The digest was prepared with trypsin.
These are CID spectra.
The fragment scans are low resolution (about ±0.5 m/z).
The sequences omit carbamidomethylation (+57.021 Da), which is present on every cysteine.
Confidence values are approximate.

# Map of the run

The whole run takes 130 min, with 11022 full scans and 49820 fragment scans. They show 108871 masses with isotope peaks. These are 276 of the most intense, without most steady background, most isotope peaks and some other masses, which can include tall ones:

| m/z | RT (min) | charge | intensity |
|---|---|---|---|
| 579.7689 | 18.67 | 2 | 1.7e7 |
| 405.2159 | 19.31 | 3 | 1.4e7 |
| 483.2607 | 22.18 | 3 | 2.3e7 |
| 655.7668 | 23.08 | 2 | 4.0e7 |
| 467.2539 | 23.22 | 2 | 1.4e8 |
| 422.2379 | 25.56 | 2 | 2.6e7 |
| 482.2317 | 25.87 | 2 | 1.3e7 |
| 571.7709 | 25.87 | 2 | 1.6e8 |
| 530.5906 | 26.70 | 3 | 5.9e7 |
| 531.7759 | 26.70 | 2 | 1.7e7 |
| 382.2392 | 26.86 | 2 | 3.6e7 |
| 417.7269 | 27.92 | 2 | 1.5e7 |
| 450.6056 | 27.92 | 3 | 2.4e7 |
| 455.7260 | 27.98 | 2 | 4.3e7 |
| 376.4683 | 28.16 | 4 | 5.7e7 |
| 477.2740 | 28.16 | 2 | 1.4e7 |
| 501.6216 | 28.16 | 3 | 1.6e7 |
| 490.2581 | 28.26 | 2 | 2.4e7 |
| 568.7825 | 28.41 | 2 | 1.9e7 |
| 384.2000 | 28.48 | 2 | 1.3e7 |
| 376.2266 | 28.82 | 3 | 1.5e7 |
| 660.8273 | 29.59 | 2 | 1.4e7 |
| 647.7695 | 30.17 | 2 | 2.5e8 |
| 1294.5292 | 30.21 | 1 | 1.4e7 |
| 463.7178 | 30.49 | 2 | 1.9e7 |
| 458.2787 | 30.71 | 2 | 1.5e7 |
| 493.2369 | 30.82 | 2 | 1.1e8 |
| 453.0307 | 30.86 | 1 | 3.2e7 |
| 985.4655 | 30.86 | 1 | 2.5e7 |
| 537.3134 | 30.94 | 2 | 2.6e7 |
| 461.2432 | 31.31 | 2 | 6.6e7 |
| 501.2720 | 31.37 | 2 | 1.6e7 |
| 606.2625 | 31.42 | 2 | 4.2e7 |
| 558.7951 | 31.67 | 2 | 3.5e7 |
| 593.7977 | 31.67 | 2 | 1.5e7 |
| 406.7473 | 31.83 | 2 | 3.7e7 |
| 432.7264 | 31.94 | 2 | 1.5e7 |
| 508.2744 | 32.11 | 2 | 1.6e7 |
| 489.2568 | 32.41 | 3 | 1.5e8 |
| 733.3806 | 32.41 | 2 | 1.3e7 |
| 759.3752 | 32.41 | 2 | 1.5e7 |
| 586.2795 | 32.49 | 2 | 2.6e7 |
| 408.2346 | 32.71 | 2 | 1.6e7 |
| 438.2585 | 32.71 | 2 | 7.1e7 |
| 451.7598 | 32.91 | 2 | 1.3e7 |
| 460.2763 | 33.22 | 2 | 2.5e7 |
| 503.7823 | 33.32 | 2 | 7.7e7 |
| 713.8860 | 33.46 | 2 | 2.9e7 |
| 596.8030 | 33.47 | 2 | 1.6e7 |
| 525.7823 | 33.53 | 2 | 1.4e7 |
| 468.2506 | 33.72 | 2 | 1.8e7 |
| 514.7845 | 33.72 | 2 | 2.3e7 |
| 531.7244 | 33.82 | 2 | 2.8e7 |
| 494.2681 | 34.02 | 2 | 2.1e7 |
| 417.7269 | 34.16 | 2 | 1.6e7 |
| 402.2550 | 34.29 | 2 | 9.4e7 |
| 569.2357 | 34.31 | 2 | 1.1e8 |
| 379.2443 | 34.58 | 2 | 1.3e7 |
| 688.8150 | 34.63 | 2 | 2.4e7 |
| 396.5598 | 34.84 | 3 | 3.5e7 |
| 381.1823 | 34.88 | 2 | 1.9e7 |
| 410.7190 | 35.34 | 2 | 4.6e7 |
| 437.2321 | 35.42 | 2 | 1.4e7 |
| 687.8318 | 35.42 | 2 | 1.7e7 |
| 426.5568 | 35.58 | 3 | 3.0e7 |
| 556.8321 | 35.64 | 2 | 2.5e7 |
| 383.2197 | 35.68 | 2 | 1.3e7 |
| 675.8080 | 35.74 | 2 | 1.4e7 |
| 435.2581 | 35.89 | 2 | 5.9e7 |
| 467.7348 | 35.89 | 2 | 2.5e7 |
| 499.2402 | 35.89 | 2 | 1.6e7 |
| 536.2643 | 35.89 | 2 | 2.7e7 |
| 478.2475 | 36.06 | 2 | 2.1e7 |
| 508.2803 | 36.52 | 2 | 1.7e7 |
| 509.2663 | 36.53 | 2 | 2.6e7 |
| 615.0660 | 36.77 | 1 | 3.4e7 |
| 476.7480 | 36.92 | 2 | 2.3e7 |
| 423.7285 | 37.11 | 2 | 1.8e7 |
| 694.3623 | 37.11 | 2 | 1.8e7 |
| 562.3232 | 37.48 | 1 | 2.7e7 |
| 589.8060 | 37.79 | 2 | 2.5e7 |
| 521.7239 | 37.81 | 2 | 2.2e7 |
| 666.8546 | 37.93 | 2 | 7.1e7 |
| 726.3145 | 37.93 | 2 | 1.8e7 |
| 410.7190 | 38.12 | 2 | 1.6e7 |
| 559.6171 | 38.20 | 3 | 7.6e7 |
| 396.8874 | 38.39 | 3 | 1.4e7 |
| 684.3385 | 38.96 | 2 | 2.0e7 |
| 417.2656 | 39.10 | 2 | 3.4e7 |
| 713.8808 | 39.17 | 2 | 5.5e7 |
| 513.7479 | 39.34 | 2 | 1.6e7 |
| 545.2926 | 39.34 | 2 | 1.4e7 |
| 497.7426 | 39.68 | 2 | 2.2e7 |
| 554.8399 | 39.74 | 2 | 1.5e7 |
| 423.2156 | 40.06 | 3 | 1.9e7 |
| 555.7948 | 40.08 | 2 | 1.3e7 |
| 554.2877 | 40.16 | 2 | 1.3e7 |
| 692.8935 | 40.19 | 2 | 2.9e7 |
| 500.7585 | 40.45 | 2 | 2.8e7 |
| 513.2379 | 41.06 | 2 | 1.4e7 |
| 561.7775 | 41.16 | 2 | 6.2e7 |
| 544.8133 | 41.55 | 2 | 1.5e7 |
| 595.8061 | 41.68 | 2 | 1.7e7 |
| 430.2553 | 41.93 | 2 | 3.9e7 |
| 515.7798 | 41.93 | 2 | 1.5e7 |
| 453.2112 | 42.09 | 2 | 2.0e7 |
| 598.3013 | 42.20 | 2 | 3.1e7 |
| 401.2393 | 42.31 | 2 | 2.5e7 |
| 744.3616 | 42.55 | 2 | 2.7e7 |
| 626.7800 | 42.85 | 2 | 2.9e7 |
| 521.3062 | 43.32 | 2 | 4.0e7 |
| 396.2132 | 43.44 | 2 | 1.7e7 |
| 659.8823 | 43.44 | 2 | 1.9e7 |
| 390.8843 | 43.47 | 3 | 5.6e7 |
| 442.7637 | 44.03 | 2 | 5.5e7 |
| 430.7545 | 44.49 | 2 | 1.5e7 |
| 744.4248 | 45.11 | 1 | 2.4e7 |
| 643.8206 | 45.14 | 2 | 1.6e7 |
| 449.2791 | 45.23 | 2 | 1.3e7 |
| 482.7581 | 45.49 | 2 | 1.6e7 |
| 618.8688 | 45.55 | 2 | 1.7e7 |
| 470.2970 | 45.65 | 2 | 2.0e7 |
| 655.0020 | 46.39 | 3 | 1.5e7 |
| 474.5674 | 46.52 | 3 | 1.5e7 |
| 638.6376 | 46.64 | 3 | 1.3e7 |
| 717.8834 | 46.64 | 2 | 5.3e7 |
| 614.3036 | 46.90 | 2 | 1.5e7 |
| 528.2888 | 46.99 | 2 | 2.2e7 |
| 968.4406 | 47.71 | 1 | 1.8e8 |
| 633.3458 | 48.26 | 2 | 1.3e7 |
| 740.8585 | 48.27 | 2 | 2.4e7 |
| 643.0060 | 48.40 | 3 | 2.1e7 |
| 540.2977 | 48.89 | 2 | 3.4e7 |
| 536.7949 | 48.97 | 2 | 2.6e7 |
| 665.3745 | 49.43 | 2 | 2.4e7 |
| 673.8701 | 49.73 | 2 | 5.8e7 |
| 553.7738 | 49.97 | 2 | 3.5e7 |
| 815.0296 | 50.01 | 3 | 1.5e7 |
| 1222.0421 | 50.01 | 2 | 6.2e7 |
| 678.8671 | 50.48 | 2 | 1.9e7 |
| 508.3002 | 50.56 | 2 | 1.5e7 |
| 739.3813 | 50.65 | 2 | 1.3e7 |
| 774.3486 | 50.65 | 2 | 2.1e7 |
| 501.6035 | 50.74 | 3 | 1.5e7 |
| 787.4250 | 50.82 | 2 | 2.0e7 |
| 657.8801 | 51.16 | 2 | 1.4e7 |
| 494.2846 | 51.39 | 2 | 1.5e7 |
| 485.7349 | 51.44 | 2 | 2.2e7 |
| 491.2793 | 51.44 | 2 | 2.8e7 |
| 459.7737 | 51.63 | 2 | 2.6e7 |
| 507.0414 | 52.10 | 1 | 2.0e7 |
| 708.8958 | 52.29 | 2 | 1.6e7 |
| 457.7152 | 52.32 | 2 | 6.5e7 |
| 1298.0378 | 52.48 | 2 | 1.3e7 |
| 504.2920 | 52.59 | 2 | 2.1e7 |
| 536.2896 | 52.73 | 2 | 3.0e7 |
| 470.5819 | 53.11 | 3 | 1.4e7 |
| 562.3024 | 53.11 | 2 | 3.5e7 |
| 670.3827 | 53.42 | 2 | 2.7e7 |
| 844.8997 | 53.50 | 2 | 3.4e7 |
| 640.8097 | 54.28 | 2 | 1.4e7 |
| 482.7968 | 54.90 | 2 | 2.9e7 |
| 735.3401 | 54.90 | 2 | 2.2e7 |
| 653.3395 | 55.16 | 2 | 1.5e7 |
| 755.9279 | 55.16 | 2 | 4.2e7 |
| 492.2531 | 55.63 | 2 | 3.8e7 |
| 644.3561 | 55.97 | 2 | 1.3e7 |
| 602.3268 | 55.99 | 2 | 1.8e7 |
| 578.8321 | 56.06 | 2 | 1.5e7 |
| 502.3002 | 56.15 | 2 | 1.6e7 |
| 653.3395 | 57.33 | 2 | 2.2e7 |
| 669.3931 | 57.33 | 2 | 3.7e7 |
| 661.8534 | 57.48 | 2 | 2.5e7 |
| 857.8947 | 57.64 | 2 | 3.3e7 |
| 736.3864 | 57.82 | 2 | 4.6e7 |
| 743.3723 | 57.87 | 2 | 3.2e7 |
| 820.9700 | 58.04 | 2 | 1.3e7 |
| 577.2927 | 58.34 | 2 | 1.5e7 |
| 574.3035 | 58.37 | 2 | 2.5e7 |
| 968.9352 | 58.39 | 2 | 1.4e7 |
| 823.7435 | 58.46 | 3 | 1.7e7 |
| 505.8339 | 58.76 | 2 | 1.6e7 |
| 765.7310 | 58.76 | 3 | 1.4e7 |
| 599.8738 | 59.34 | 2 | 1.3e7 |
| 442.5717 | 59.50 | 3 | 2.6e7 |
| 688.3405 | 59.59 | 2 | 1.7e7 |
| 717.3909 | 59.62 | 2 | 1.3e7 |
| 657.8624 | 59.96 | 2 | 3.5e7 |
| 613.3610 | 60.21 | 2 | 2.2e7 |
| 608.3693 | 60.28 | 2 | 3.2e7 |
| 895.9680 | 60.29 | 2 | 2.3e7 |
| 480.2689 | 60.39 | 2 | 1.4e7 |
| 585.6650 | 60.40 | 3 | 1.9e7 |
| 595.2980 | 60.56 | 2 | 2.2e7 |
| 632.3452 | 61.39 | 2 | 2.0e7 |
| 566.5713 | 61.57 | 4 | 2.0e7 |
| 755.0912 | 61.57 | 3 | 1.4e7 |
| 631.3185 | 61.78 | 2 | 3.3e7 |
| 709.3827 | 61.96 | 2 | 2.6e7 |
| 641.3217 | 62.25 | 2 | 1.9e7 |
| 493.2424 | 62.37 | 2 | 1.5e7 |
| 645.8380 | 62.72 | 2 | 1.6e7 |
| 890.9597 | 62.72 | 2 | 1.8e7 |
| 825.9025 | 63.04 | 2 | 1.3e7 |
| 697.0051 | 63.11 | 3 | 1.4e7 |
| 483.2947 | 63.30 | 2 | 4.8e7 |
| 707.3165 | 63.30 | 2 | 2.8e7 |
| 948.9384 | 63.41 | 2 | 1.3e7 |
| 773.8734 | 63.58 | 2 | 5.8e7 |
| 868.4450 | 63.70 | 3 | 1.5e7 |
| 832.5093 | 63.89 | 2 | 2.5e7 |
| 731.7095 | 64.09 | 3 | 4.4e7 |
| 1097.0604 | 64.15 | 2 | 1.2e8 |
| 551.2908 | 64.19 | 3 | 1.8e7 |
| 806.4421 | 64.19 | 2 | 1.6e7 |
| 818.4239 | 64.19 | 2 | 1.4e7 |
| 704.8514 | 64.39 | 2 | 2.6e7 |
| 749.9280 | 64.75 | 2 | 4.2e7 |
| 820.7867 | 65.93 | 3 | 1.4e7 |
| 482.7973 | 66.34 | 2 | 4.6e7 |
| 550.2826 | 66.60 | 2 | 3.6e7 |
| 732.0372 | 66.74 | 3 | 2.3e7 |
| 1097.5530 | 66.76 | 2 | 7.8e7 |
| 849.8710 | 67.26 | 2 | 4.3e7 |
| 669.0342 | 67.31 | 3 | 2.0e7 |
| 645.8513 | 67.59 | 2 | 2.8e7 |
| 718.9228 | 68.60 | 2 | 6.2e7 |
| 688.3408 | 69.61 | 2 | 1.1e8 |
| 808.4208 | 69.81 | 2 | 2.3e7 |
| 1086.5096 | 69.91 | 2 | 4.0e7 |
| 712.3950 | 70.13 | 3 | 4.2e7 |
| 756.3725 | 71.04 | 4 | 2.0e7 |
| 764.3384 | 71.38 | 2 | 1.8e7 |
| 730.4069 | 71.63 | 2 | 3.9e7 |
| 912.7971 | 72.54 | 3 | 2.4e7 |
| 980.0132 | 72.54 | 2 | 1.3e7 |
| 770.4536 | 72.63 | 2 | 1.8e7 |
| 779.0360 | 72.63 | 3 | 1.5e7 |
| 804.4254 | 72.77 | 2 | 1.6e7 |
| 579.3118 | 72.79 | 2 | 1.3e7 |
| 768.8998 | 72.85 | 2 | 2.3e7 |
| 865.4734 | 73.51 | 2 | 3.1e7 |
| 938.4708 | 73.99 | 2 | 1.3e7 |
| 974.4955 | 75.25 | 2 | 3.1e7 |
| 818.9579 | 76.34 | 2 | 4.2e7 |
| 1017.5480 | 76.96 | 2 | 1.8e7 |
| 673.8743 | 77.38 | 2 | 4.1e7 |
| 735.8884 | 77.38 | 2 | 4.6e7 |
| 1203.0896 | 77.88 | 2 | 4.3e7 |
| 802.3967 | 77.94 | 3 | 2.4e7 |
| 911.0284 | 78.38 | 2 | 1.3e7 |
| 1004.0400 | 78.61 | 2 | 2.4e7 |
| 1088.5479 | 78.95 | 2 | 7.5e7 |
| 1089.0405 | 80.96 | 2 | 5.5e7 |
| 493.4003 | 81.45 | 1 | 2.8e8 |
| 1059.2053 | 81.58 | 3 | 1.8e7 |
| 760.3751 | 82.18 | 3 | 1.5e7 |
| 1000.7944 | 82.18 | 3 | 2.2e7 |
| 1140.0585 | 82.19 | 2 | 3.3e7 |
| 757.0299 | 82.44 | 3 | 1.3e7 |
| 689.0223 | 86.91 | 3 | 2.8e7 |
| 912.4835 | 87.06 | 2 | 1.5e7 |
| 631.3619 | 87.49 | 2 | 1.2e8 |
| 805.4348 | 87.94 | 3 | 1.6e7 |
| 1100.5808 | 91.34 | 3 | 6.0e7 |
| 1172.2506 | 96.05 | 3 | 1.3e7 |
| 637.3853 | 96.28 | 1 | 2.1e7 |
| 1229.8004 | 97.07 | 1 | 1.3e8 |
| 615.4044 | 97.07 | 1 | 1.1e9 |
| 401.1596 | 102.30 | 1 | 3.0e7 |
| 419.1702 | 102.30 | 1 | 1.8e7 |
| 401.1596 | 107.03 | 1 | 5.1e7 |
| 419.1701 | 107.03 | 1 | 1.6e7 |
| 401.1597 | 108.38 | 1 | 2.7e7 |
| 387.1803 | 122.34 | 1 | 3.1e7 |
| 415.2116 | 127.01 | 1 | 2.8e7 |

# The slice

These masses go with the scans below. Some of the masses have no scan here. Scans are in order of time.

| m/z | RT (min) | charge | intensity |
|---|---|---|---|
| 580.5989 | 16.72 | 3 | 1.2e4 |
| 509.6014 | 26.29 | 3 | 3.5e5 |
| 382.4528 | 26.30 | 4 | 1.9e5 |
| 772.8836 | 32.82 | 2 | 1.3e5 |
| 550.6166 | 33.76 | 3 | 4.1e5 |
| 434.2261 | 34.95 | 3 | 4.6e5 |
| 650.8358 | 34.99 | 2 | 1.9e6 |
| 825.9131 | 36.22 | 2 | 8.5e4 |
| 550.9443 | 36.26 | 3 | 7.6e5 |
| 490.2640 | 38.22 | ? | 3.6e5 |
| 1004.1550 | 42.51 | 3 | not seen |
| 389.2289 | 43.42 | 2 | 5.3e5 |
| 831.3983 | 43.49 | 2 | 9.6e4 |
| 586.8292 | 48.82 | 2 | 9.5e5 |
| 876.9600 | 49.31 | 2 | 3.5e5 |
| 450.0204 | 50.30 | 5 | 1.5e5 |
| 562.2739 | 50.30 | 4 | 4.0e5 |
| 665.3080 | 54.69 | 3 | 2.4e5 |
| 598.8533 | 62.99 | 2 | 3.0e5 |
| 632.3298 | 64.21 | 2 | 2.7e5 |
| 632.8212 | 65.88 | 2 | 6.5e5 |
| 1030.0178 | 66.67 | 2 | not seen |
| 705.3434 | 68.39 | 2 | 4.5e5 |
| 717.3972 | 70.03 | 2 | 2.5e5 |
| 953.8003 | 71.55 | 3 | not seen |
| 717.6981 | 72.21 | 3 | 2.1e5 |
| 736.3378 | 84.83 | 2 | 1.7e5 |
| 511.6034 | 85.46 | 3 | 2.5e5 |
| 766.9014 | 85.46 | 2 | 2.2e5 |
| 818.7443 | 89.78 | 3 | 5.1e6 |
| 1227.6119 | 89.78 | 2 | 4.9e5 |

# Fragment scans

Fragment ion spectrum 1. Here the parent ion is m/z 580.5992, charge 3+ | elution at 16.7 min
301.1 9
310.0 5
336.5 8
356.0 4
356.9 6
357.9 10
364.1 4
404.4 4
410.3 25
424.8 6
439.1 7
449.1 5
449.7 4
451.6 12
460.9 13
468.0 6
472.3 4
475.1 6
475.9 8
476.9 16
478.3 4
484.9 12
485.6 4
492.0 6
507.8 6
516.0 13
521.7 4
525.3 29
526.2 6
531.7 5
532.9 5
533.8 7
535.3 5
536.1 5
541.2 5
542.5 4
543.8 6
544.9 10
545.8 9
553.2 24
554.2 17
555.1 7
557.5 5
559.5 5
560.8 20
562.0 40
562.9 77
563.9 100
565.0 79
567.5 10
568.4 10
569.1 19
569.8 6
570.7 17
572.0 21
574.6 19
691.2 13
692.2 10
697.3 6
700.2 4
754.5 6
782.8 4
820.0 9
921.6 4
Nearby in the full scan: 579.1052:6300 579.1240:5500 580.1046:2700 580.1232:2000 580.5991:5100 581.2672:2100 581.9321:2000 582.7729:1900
Assigned peaks:
691.2	y7
410.3	b7++
460.9	b8++ +T
525.3	b9++ +E
697.3	b13++
544.9	b10-H2O++
What it could be:
1. HEHNTAETEGTEGLSK, 0.95

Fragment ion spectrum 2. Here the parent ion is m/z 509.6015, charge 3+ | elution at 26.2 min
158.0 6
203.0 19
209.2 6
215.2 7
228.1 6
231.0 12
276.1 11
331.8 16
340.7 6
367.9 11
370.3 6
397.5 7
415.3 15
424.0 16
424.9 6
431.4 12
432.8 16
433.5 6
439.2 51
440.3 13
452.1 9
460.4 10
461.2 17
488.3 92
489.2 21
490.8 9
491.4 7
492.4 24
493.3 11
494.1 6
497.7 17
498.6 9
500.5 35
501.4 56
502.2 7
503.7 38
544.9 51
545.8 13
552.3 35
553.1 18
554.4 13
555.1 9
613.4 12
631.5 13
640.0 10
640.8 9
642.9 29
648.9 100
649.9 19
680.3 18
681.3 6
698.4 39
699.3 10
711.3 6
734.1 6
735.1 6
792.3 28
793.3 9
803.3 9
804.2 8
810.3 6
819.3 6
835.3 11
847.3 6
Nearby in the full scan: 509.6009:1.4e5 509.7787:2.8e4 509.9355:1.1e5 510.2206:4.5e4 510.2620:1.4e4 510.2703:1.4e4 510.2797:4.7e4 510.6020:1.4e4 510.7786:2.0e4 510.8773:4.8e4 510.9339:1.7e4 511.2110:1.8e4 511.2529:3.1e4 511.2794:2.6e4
Assigned peaks:
276.1	y2 +TR
552.3	y4 +IY
680.3	y5 +Q
340.7	y5++
397.5	y6++ +L
613.4	y10++
648.9	y11++ +A
698.4	y12++ +V
231.0	b2 +MV
734.1	b7
367.9	b7++
847.3	b8 +L
488.3	b9++ +Q
158.0	y1-NH3
415.3	b8-H2O++
203.0	a2
439.2	y3 or b4
544.9	y9++ or b10++
503.7	p-H2O+++
681.3	y5 isotope
What it could be:
1. MVAHHASLQIYTR, 0.99

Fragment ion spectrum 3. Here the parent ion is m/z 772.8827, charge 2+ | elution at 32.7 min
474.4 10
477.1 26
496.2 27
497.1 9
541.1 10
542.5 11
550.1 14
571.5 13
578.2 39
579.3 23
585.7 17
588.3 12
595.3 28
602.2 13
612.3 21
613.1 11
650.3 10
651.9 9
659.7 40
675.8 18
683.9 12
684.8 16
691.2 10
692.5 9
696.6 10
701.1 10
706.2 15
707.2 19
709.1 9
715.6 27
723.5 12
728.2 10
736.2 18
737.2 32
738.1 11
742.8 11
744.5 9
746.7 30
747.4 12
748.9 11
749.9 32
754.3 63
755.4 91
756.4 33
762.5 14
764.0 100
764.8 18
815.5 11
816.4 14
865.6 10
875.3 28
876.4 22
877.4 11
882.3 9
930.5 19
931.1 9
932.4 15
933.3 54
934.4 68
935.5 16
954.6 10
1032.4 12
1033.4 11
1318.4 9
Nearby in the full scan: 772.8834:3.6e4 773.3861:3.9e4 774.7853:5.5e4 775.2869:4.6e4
Assigned peaks:
477.1	y4
578.2	y5 +T
691.2	y6 +L
762.5	y7 +A
876.4	y8 +N
933.3	y9 +G
1032.4	y10 +V
602.2	y12++ +GN
659.7	y14++ +GG
723.5	y15++ +Q
612.3	b7
496.2	b6-NH3
595.3	b7-NH3
764.0	p-H2O++
497.1	b6-NH3 isotope
877.4	y8 isotope
What it could be:
1. VQGGGNVGNALTCAAR, 0.99

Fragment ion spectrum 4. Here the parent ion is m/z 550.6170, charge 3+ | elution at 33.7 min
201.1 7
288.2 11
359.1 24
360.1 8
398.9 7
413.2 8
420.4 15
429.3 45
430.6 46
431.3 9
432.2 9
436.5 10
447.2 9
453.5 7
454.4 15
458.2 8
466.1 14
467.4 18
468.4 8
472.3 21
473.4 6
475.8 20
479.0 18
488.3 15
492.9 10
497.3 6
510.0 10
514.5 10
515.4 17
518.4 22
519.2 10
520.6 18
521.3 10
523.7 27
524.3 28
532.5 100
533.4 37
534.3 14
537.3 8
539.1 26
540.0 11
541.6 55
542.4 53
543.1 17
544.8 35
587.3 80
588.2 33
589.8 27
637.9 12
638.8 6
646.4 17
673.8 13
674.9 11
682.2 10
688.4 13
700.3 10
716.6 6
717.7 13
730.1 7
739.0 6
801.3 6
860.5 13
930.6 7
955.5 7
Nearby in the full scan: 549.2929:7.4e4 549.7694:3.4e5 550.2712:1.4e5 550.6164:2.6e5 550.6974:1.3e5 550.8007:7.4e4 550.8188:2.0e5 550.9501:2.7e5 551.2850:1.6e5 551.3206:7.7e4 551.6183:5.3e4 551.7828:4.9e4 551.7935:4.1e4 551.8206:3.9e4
Assigned peaks:
288.2	y2 +LR
359.1	y3 +A
472.3	y4 +I
587.3	y5 +D
700.3	y6 +L
436.5	y8++ +NG
201.1	b2 +AE
537.3	b5 +QAH
447.2	b9++
475.8	b10++ +G
532.5	b11++ +L
589.8	b12++ +D
646.4	b13++ +I
682.2	b14++ or y6-H2O
544.8	p-H2O+++
360.1	y3 isotope
473.4	y4 isotope
588.2	y5 isotope
What it could be:
1. AEQAHGANNGLDIALR, 0.99

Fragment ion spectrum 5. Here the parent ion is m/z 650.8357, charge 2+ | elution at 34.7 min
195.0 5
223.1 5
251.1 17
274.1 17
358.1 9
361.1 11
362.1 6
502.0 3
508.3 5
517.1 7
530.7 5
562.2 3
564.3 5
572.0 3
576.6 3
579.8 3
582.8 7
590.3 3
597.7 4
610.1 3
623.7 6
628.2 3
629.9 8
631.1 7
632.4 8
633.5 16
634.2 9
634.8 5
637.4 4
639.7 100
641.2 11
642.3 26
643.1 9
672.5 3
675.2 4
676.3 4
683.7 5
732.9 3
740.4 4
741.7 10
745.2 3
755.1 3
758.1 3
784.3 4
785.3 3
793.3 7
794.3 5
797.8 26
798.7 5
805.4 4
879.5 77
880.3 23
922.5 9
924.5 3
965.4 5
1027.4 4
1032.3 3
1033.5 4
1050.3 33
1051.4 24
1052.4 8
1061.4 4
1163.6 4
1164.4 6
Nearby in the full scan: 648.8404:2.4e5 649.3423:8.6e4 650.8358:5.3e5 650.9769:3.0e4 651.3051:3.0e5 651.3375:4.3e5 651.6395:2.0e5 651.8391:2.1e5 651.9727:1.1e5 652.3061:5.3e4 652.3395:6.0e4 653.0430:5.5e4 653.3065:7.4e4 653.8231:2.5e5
Assigned peaks:
274.1	y2 +VR
517.1	y4 +NE
793.3	y6 +YL
922.5	y7 +E
1050.3	y8 +Q
1163.6	y9 +L
251.1	b2 +HL
508.3	b4 +QE
784.3	b6 +YL
1027.4	b8 +NE
1032.3	y8-H2O
361.1	b3-H2O
223.1	a2
1051.4	y8 isotope
What it could be:
1. HLQEYLNEVR, 0.99

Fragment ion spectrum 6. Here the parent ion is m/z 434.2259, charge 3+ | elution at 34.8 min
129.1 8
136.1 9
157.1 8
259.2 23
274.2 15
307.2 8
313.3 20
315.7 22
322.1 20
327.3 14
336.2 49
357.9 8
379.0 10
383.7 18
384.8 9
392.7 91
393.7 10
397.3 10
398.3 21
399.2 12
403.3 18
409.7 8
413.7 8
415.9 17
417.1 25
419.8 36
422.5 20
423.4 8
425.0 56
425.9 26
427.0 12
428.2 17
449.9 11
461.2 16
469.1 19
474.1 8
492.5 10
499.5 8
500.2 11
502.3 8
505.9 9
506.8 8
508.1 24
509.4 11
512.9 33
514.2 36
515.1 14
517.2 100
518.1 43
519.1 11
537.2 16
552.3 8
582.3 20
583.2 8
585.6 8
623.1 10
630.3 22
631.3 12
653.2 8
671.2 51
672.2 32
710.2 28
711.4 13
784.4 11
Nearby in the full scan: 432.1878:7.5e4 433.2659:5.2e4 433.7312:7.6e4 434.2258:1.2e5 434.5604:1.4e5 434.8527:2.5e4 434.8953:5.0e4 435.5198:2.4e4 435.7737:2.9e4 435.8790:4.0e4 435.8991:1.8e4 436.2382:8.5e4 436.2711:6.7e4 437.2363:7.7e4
Same neutral mass as scan 5, in a different charge state and at about the same time. Shared peaks include scan 5's b4, b6, y2 and y4.
Assigned peaks:
274.2	y2 +VR
403.3	y3 +E
517.2	y4 +N
630.3	y5 +L
315.7	y5++
397.3	y6++ +Y
582.3	y9++ +LQE
508.1	b4
671.2	b5 +Y
336.2	b5++
784.4	b6 +L
392.7	b6++
449.9	b7++ +N
514.2	b8++ +E
653.2	b5-H2O
383.7	b6-H2O++
428.2	p-H2O+++
136.1	Imm-Y
518.1	y4 isotope
What it could be:
1. HLQEYLNEVR, 0.99

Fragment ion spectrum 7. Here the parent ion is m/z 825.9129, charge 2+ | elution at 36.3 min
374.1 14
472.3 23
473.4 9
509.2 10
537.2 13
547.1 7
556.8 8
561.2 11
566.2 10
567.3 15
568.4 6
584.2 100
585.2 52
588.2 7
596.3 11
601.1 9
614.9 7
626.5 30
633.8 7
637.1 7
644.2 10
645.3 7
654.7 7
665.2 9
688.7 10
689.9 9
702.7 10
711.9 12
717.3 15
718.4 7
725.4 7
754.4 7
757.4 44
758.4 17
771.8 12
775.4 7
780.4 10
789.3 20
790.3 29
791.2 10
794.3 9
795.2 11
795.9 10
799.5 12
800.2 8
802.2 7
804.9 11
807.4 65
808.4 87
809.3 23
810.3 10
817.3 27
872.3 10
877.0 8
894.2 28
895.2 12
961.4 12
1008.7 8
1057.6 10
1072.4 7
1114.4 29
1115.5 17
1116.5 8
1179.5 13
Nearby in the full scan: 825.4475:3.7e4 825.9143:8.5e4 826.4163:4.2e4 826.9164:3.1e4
Assigned peaks:
472.3	y4
757.4	y7 +GLD
872.3	y8 +N(+0.98)
1057.6	y10 +AN
1114.4	y11 +G
626.5	y12++ +H
790.3	y15++ +EQA
537.2	b5
665.2	b7 +GA
894.2	b9 +NN(+0.98)
1179.5	b12 +GLD
509.2	a5
566.2	a6
473.4	y4 isotope
758.4	y7 isotope
895.2	b9 isotope
1115.5	y11 isotope
What it could be:
1. AEQAHGANN(+0.98)GLDIALR, 0.95

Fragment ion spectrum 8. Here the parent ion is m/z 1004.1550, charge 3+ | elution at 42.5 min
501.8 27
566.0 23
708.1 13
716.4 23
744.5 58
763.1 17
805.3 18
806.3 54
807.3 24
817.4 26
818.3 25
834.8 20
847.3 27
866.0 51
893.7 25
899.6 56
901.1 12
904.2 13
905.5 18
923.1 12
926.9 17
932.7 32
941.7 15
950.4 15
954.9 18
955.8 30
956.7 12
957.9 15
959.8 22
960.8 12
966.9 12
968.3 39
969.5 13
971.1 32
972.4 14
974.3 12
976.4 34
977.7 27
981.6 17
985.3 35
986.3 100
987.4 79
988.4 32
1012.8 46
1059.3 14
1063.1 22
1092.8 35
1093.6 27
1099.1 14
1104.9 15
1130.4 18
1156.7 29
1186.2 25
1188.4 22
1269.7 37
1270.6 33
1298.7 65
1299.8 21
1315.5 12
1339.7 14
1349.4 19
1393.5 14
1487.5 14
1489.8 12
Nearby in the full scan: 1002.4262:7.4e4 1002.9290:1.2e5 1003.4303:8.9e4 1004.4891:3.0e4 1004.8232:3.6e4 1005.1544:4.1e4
Assigned peaks:
905.5	y8
501.8	y9++ +P
1130.4	y11 +AG
566.0	y11++
806.3	y15++
1012.8	y19++
1092.8	y20++ +C
1156.7	y21++ +Q
1269.7	y23++ +PE
866.0	y24+++ +G
932.7	y26+++ +VT
971.1	y27+++ +D
986.3	b9
976.4	b18++
966.9	b18-H2O++
834.8	y16++ or b15++
899.6	y17++ or y25+++
987.4	b9 isotope
What it could be:
1. VDVTGPEQCPEEGRLPDAGPPSPAQHLR at M+1, 0.85
2. something unlisted, 0.15

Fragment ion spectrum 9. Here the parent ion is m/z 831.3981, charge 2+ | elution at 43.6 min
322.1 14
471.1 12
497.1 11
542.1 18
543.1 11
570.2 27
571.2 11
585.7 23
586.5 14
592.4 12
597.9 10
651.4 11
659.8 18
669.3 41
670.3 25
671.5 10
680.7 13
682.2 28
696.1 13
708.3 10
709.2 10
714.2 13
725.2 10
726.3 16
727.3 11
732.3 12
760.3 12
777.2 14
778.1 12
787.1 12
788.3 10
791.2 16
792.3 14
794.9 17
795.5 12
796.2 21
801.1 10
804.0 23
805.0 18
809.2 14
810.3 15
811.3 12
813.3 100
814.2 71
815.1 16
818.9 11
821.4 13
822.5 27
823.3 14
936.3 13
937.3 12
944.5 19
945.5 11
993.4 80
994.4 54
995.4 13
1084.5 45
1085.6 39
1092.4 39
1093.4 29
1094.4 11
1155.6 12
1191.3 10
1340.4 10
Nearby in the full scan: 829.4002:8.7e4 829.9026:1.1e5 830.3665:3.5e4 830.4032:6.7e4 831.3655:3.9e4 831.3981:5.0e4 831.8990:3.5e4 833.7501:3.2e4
Assigned peaks:
322.1	y2 +FR
592.4	y5 +GNV
821.4	y7 +ND
936.3	y8 +D
993.4	y9 +G
497.1	y9++
1092.4	y10 +V
760.3	y15++
471.1	b6
570.2	b7 +V
669.3	b8 +V
726.3	b9 +G
1340.4	b15
651.4	b8-H2O
708.3	b9-H2O
542.1	a7
822.5	p-H2O++
571.2	b7 isotope
994.4	y9 isotope
1093.4	y10 isotope
What it could be:
1. AAGAAEVVGDNDGNVFR, 0.99

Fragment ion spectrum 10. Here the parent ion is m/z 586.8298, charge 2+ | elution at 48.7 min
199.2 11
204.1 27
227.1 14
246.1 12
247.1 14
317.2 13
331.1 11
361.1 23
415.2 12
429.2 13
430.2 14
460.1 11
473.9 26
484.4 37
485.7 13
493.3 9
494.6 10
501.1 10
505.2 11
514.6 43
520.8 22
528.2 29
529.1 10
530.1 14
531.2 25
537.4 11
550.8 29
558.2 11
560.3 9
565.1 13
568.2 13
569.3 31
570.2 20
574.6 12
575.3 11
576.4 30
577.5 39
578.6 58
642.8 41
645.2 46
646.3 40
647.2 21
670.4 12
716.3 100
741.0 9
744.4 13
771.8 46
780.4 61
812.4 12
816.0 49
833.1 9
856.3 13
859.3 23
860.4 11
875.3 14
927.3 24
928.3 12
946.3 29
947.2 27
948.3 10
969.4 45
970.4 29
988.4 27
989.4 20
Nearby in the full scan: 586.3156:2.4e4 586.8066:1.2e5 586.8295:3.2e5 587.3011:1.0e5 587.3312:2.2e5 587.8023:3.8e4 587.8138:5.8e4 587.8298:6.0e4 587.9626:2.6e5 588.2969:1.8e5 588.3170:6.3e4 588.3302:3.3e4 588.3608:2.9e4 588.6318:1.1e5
Assigned peaks:
204.1	y2 +GK
317.2	y3 +I
430.2	y4 +L
558.2	y5 +Q
645.2	y6 +S
744.4	y7 +V
859.3	y8 +D
988.4	y9 +E
429.2	b4
528.2	b5 +V
856.3	b8 +SQL
969.4	b9 +I
577.5	p-H2O++
578.6	p-NH3++
529.1	b5 isotope
860.4	y8 isotope
989.4	y9 isotope
What it could be:
1. IAEDVSQLIGK, 0.99

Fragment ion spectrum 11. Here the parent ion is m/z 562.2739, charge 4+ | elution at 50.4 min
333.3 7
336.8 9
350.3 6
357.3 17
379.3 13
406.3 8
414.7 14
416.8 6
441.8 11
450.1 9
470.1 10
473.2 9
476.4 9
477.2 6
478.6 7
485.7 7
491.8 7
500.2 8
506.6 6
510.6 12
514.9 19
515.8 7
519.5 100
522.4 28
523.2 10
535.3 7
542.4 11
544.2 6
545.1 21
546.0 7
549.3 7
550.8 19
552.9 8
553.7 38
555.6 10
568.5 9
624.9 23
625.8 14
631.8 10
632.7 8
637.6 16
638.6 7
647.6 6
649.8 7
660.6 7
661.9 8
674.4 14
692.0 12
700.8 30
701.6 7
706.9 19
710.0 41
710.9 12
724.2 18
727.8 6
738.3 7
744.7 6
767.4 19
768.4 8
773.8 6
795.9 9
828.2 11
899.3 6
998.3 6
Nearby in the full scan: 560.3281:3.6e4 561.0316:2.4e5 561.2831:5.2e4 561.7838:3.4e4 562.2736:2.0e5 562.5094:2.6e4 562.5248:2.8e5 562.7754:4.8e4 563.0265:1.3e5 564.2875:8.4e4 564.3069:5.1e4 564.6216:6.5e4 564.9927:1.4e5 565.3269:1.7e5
Assigned peaks:
333.3	y3 +GEK
470.1	y4 +H
357.3	y6++ +GW
568.5	y10++
379.3	y10+++
674.4	y12++ +VL
773.8	y14++ +QA
692.0	y18+++
473.2	b4
899.3	b8
767.4	b14++
795.9	b15++ +G
414.7	b7++ or y7++
450.1	b8++ or y12+++
624.9	y11++ or b11++
710.0	y13++ or b13++
828.2	y7 or b7
What it could be:
1. GDYHNLQAVLHAVN(+0.98)GWHGEK, 0.98

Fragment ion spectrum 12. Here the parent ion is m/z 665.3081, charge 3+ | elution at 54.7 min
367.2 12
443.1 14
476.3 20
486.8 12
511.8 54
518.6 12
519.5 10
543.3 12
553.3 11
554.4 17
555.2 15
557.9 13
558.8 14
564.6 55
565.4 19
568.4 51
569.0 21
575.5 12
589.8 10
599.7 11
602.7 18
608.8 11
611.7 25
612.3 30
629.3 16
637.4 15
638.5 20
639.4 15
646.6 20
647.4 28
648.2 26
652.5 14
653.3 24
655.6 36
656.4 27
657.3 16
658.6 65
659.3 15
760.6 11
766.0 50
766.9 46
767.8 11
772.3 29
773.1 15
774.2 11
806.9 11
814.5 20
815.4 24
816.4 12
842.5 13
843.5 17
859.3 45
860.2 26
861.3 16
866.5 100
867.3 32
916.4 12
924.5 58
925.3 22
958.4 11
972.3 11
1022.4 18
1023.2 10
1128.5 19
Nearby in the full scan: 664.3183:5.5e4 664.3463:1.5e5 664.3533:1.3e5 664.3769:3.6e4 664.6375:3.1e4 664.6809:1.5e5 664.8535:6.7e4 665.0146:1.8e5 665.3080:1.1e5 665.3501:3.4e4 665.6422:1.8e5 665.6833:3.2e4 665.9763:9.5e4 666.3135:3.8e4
Assigned peaks:
367.2	y3 +GYK
658.6	y5 +CM
859.3	y7 +SN
972.3	y8 +I
557.9	y10++ +AA
638.5	b7
476.3	b10++ +LEA
511.8	b11++ +A
568.4	b12++ +I
612.3	b13++ +S
814.5	b16++ +NCM
924.5	b18++ +GY
772.3	y6 or y14++
860.2	y7 isotope
What it could be:
1. AVHSGADLEAAISNCMGYK, 0.99

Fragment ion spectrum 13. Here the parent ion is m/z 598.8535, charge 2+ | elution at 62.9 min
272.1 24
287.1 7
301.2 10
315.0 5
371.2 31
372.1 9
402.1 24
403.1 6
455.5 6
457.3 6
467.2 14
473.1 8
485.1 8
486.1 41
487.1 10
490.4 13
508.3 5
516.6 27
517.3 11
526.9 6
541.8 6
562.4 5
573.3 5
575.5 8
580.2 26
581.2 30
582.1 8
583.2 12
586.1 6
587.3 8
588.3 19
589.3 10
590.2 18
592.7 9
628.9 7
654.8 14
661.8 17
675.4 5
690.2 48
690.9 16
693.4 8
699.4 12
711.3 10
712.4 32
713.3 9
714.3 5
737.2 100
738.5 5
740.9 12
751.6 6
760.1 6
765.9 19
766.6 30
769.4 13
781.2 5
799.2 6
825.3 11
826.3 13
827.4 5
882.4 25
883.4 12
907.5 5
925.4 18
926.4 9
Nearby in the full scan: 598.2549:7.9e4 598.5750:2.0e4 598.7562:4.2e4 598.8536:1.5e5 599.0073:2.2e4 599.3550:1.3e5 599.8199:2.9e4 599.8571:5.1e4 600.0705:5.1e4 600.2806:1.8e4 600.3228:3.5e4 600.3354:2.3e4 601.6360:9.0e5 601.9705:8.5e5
Assigned peaks:
272.1	y2 +PR
371.2	y3 +V
486.1	y4 +D
712.4	y6 +IL
825.3	y7 +L
882.4	y8 +G
526.9	y10++ +GI
315.0	b4
485.1	b6 +GL
711.3	b8 +IL
826.3	b9 +D
925.4	b10 +V
467.2	b6-H2O
580.2	b7-H2O
693.4	b8-H2O
907.5	b10-H2O
287.1	a4
487.1	y4 isotope
713.3	y6 isotope
827.4	b9 isotope
883.4	y8 isotope
926.4	b10 isotope
What it could be:
1. GSGIGLILDVPR, 0.99

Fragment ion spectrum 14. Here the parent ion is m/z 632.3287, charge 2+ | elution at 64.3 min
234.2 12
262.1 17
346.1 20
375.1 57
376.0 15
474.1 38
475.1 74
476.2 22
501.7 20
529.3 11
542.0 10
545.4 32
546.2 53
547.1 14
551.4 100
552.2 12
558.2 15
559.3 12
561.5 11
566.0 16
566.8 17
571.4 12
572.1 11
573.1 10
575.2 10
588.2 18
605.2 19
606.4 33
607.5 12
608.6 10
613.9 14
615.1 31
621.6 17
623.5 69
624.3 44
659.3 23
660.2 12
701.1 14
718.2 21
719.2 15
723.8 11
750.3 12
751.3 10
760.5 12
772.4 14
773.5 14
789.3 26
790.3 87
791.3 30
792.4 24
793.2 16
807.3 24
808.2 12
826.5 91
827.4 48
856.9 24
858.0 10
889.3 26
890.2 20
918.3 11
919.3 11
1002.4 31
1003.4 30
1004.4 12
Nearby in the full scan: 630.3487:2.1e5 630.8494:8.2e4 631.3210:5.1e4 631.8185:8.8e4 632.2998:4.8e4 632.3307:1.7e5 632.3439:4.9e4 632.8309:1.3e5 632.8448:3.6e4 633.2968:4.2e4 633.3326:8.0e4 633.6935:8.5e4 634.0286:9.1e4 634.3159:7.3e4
Assigned peaks:
346.1	y3 +NGR
475.1	y4 +E
546.2	y5 +A
659.3	y6 +L
790.3	y7 +M
889.3	y8 +V
1002.4	y9 +L
501.7	y9++
575.2	y10++ +F
262.1	b2 +NF
375.1	b3 +L
474.1	b4 +V
605.2	b5 +M
718.2	b6 +L
789.3	b7 +A
918.3	b8 +E
588.2	b5-NH3
623.5	p-H2O++
376.0	b3 isotope
476.2	y4 isotope
547.1	y5 isotope
660.2	y6 isotope
791.3	y7 isotope
What it could be:
1. NFLVMLAENGR, 0.99

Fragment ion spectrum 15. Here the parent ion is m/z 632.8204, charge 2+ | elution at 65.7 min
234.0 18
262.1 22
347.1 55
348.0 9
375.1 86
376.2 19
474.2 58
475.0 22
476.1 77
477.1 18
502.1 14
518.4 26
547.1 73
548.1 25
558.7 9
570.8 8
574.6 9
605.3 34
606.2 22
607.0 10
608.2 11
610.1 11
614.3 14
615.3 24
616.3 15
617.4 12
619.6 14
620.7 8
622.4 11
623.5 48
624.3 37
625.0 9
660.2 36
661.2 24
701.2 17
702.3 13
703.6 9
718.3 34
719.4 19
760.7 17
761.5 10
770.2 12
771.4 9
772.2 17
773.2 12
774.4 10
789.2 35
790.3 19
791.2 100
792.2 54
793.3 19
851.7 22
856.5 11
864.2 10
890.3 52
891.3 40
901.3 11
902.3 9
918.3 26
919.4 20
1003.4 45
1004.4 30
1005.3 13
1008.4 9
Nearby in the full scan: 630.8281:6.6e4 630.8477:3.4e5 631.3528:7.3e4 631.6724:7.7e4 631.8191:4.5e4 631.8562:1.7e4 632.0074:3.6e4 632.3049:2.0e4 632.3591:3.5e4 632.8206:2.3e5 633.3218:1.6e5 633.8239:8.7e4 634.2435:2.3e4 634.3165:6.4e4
Compared with scan 14, this peptide measures about 0.98 Da heavier. The peaks in common include that scan's b2, b3, b4, b5, b6, b7 and b8.
Assigned peaks:
476.1	y4
547.1	y5 +A
660.2	y6 +L
791.2	y7 +M
890.3	y8 +V
1003.4	y9 +L
262.1	b2 +NF
375.1	b3 +L
474.2	b4 +V
605.3	b5 +M
718.3	b6 +L
789.2	b7 +A
918.3	b8 +E
701.2	b6-NH3
234.0	a2
347.1	y3 or a3
623.5	p-H2O++
376.2	b3 isotope
475.0	b4 isotope
477.1	y4 isotope
548.1	y5 isotope
719.4	b6 isotope
790.3	b7 isotope
792.2	y7 isotope
1004.4	y9 isotope
What it could be:
1. NFLVMLAEN(+0.98)GR, 0.85
2. something unlisted, 0.15

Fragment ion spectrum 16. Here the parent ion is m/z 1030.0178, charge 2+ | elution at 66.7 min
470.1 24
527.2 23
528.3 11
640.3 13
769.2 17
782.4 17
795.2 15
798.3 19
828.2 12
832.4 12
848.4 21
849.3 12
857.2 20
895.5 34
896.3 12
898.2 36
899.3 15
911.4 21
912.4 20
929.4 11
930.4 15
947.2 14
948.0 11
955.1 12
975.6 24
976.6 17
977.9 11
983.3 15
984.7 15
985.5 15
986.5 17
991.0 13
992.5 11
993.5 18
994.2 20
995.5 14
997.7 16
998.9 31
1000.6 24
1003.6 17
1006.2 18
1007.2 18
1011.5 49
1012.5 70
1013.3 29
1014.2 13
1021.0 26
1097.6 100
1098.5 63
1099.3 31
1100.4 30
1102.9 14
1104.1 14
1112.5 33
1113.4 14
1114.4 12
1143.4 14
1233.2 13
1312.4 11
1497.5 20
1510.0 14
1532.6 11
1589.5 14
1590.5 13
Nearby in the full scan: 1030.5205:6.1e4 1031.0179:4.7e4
Assigned peaks:
470.1	y4
527.2	y5 +G
640.3	y6 +I
769.2	y7 +E
898.2	y8 +E
1011.5	y9 +I
1112.5	y10 +T
1497.5	y14
848.4	b8
1532.6	b14
1589.5	b15 +G
993.5	y9-H2O
929.4	b9-H2O
1143.4	b11-H2O
1021.0	p-H2O++
528.3	y5 isotope
849.3	b8 isotope
899.3	y8 isotope
1113.4	y10 isotope
1590.5	b15 isotope
What it could be:
1. FSDVLGDNVTIEEIGPPEK, 0.99

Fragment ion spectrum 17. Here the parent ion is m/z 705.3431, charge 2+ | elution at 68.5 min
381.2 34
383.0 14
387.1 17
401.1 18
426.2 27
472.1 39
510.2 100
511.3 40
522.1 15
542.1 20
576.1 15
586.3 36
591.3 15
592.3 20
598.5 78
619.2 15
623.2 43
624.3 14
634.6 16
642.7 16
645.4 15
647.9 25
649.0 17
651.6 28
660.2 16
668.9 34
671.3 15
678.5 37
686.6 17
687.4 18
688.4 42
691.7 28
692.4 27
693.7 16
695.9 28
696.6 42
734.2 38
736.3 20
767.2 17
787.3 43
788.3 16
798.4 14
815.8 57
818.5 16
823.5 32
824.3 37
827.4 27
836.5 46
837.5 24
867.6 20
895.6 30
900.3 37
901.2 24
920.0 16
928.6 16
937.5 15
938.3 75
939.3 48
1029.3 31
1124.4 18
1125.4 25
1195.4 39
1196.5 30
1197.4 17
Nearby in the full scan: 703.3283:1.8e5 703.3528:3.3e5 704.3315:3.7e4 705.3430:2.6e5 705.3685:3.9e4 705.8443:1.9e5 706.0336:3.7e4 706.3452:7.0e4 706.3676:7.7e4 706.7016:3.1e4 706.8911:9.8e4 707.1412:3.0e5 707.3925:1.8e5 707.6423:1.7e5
Assigned peaks:
381.2	y3 +SFK
510.2	y4 +E
623.2	y5 +I
736.3	y6 +L
823.5	y7 +S
938.3	y8 +D
1124.4	y10 +DA
1195.4	y11 +A
598.5	y11++
647.9	y12++ +V
401.1	b4
472.1	b5 +A
787.3	b8 +DSL
900.3	b9 +I
1029.3	b10 +E
383.0	b4-H2O
696.6	p-H2O++
511.3	y4 isotope
624.3	y5 isotope
788.3	b8 isotope
901.2	b9 isotope
939.3	y8 isotope
1196.5	y11 isotope
What it could be:
1. DVADADSLIESFK, 0.99

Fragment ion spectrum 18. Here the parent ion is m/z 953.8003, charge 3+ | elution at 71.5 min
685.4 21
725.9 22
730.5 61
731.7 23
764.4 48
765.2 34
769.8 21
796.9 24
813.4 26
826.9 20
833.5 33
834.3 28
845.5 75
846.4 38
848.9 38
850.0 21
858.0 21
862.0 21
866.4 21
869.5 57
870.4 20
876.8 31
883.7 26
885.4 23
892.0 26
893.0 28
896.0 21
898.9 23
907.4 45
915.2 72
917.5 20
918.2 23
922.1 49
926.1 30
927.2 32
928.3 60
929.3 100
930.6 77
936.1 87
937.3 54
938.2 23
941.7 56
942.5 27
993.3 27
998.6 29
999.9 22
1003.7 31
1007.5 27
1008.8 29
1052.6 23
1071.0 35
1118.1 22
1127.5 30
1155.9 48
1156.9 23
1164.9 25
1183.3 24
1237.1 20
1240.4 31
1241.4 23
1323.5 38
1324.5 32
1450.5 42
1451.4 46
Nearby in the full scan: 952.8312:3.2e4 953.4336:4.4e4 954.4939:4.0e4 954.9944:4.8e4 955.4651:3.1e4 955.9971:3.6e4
Assigned peaks:
929.3	y8
848.9	y15++
928.3	y16++ +C
1071.0	y19++ +NAV
1155.9	y21++ +GI
1237.1	y22++ +Y
1323.5	y24++ +AT
1164.9	b21++
858.0	b16-H2O++
1127.5	y10 or y20++
What it could be:
1. TLATYGINAVCTHLGCVVPWNAAENK, 0.90

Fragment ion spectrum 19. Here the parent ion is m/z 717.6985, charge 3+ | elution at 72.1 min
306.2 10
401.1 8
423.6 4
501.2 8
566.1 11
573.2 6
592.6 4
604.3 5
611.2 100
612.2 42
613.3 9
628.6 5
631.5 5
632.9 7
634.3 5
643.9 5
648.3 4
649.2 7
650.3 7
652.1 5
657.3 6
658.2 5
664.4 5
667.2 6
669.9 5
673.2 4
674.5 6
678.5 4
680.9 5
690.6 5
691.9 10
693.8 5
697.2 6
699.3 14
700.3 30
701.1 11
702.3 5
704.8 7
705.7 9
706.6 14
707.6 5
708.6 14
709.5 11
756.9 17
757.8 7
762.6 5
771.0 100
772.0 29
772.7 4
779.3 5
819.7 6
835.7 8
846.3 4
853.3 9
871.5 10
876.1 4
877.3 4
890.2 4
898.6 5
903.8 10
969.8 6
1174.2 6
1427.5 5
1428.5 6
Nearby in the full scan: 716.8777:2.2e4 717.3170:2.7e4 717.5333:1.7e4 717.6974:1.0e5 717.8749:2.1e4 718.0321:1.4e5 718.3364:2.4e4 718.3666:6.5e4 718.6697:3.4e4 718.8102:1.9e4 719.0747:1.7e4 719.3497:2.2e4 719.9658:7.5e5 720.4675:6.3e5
Assigned peaks:
401.1	y3 +PER
611.2	y5 +PI
306.2	y5++
566.1	y9++
693.8	y11++ +RV
650.3	b5
632.9	b10++
1427.5	b11 +Y
771.0	b12++ +I
876.1	b14++ +PI
705.7	b11-H2O++ or b11-NH3++
612.2	y5 isotope
What it could be:
1. IYELMDRVDEYIPIPER, 0.40
2. something unlisted, 0.60

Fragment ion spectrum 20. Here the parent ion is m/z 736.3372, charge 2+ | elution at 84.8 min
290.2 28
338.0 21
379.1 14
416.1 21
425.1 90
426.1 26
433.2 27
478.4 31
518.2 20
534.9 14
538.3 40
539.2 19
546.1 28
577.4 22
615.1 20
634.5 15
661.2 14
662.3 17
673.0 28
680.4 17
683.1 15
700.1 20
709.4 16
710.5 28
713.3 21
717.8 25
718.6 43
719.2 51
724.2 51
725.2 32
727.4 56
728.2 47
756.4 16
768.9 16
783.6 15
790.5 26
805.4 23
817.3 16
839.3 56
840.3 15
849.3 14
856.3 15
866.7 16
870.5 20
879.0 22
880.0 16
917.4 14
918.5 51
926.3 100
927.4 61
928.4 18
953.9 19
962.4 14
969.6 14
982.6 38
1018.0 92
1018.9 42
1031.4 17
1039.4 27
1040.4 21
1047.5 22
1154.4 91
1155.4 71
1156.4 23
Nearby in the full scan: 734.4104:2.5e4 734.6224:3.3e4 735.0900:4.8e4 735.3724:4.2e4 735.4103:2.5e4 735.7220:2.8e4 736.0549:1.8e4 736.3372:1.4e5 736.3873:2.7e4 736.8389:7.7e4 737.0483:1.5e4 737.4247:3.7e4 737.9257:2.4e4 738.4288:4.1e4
Assigned peaks:
338.0	y2 +YR
425.1	y3 +S
538.3	y4 +L
724.2	y5 +W
839.3	y6 +D
926.3	y7 +S
1039.4	y8 +L
1154.4	y9 +D
433.2	b3 +WMD
546.1	b4 +L
1047.5	b8
615.1	b5-H2O
518.2	a4
727.4	p-H2O++
426.1	y3 isotope
539.2	y4 isotope
840.3	y6 isotope
927.4	y7 isotope
1040.4	y8 isotope
1155.4	y9 isotope
What it could be:
1. WMDLSDWLSYR, 0.99

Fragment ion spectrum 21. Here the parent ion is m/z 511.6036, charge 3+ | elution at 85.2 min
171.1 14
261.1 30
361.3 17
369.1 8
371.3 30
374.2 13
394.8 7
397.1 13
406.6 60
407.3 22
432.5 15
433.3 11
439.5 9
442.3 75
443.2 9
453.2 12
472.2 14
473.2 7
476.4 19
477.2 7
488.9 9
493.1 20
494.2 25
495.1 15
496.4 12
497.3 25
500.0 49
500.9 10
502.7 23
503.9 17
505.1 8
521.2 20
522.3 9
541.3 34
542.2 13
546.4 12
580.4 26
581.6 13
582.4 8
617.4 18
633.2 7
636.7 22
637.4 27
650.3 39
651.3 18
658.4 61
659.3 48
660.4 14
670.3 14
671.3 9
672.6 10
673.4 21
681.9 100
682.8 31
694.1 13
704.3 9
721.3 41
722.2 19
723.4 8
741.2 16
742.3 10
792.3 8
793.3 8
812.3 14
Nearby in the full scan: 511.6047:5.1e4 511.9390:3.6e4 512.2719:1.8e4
Assigned peaks:
261.1	y2 +NK
374.2	y3 +L
521.2	y4 +F
650.3	y5 +E
721.3	y6 +A
361.3	y6++
432.5	y8++ +AA
546.4	y10++ +VE
617.4	y12++ +AA
681.9	y13++ +E
171.1	b2 +GL
541.3	b6
670.3	b7 +E
812.3	b9 +AA
406.6	b9++
442.3	b10++ +A
580.4	b12++ +EF
371.3	b8++ or b4
522.3	y4 isotope
542.2	b6 isotope
651.3	y5 isotope
722.2	y6 isotope
What it could be:
1. GLEAAVEAAAEFLNK, 0.99

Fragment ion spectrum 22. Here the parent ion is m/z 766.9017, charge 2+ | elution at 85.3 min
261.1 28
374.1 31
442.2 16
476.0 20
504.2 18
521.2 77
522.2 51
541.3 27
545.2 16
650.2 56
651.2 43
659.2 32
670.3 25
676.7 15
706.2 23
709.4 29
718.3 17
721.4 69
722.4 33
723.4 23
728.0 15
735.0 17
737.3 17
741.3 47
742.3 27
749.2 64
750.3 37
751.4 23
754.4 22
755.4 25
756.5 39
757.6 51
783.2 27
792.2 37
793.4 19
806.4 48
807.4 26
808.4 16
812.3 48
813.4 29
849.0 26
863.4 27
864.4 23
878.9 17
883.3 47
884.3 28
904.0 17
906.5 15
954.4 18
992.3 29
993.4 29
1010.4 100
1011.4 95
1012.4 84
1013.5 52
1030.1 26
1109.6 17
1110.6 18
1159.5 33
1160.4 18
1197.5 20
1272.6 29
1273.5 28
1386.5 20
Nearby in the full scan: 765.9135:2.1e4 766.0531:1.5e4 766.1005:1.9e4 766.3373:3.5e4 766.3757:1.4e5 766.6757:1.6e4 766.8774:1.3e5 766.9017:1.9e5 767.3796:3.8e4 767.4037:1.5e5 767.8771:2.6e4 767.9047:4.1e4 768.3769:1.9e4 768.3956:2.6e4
The same neutral mass as scan 21, at another charge and at about the same time. Shared peaks include that scan's b6, b7, b9, y2, y3, y4, y5 and y6.
Assigned peaks:
261.1	y2 +NK
374.1	y3 +L
521.2	y4 +F
650.2	y5 +E
721.4	y6 +A
792.2	y7 +A
863.4	y8 +A
992.3	y9 +E
442.2	b5
541.3	b6 +V
670.3	b7 +E
741.3	b8 +A
812.3	b9 +A
883.3	b10 +A
1159.5	b12 +EF
1272.6	b13 +L
1386.5	b14 +N
504.2	y4-NH3
757.6	p-H2O++
722.4	y6 isotope
742.3	b8 isotope
793.4	y7 isotope
813.4	b9 isotope
884.3	b10 isotope
1160.4	b12 isotope
1273.5	b13 isotope
What it could be:
1. GLEAAVEAAAEFLNK, 0.99

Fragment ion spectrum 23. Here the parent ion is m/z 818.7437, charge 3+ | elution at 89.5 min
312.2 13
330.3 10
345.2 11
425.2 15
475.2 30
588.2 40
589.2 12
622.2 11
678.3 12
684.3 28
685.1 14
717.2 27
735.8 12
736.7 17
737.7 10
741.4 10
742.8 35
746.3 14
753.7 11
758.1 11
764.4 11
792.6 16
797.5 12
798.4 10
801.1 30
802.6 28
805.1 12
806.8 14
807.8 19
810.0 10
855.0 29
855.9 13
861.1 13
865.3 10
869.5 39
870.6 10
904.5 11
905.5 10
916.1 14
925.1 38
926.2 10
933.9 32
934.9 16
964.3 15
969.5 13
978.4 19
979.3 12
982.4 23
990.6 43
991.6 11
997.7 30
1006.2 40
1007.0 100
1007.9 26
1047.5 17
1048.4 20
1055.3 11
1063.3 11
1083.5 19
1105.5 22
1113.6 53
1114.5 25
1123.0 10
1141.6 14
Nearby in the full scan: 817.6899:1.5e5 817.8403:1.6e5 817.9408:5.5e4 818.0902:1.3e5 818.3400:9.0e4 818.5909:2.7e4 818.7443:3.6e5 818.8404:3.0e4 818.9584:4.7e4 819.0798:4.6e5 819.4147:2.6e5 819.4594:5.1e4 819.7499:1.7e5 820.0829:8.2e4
Assigned peaks:
475.2	y4
588.2	y5 +I
717.2	y6 +E
684.3	y11++
797.5	y13++ +LL
855.0	y14++ +D
904.5	y15++ +V
1007.0	y17++ +GF
1063.3	y18++ +L
1113.6	y19++ +T
742.8	y19+++
330.3	b3 +DIT
746.3	b7
622.2	b11++
869.5	b15++
933.9	b16++ +E
990.6	b17++ +I
1083.5	b19++ +DA
964.3	y8-NH3
312.2	b3-H2O
425.2	b4-H2O
925.1	b16-H2O++
589.2	y5 isotope
What it could be:
1. DITLGFVDLLRDDYTEIDANR, 0.99

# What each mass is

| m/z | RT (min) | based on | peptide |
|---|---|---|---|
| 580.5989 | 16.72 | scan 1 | HEHNTAETEGTEGLSK |
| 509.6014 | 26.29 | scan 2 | MVAHHASLQIYTR |
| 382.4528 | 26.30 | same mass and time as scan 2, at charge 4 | MVAHHASLQIYTR |
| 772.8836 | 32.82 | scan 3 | VQGGGNVGNALTCAAR |
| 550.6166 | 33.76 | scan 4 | AEQAHGANNGLDIALR |
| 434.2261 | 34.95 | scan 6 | HLQEYLNEVR |
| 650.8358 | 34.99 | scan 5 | HLQEYLNEVR |
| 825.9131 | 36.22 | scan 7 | AEQAHGANN(+0.98)GLDIALR |
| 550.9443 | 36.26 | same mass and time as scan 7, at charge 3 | AEQAHGANN(+0.98)GLDIALR |
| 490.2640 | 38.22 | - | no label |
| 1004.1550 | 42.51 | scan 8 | VDVTGPEQCPEEGRLPDAGPPSPAQHLR at M+1 |
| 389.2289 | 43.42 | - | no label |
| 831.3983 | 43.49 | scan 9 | AAGAAEVVGDNDGNVFR |
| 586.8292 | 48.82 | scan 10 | IAEDVSQLIGK |
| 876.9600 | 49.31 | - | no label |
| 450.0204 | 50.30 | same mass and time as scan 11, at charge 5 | GDYHNLQAVLHAVN(+0.98)GWHGEK |
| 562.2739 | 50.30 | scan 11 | GDYHNLQAVLHAVN(+0.98)GWHGEK |
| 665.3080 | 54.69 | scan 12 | AVHSGADLEAAISNCMGYK |
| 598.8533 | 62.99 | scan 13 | GSGIGLILDVPR |
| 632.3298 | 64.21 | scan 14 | NFLVMLAENGR |
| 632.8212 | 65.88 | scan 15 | NFLVMLAEN(+0.98)GR |
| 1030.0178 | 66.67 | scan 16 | FSDVLGDNVTIEEIGPPEK |
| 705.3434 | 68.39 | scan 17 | DVADADSLIESFK |
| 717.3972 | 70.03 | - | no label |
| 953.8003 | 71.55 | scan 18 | TLATYGINAVCTHLGCVVPWNAAENK |
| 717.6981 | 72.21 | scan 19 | IYELMDRVDEYIPIPER (only a guess) |
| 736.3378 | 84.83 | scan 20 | WMDLSDWLSYR |
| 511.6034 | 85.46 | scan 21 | GLEAAVEAAAEFLNK |
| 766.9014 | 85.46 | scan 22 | GLEAAVEAAAEFLNK |
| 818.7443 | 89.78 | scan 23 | DITLGFVDLLRDDYTEIDANR |
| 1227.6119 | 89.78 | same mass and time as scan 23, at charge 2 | DITLGFVDLLRDDYTEIDANR |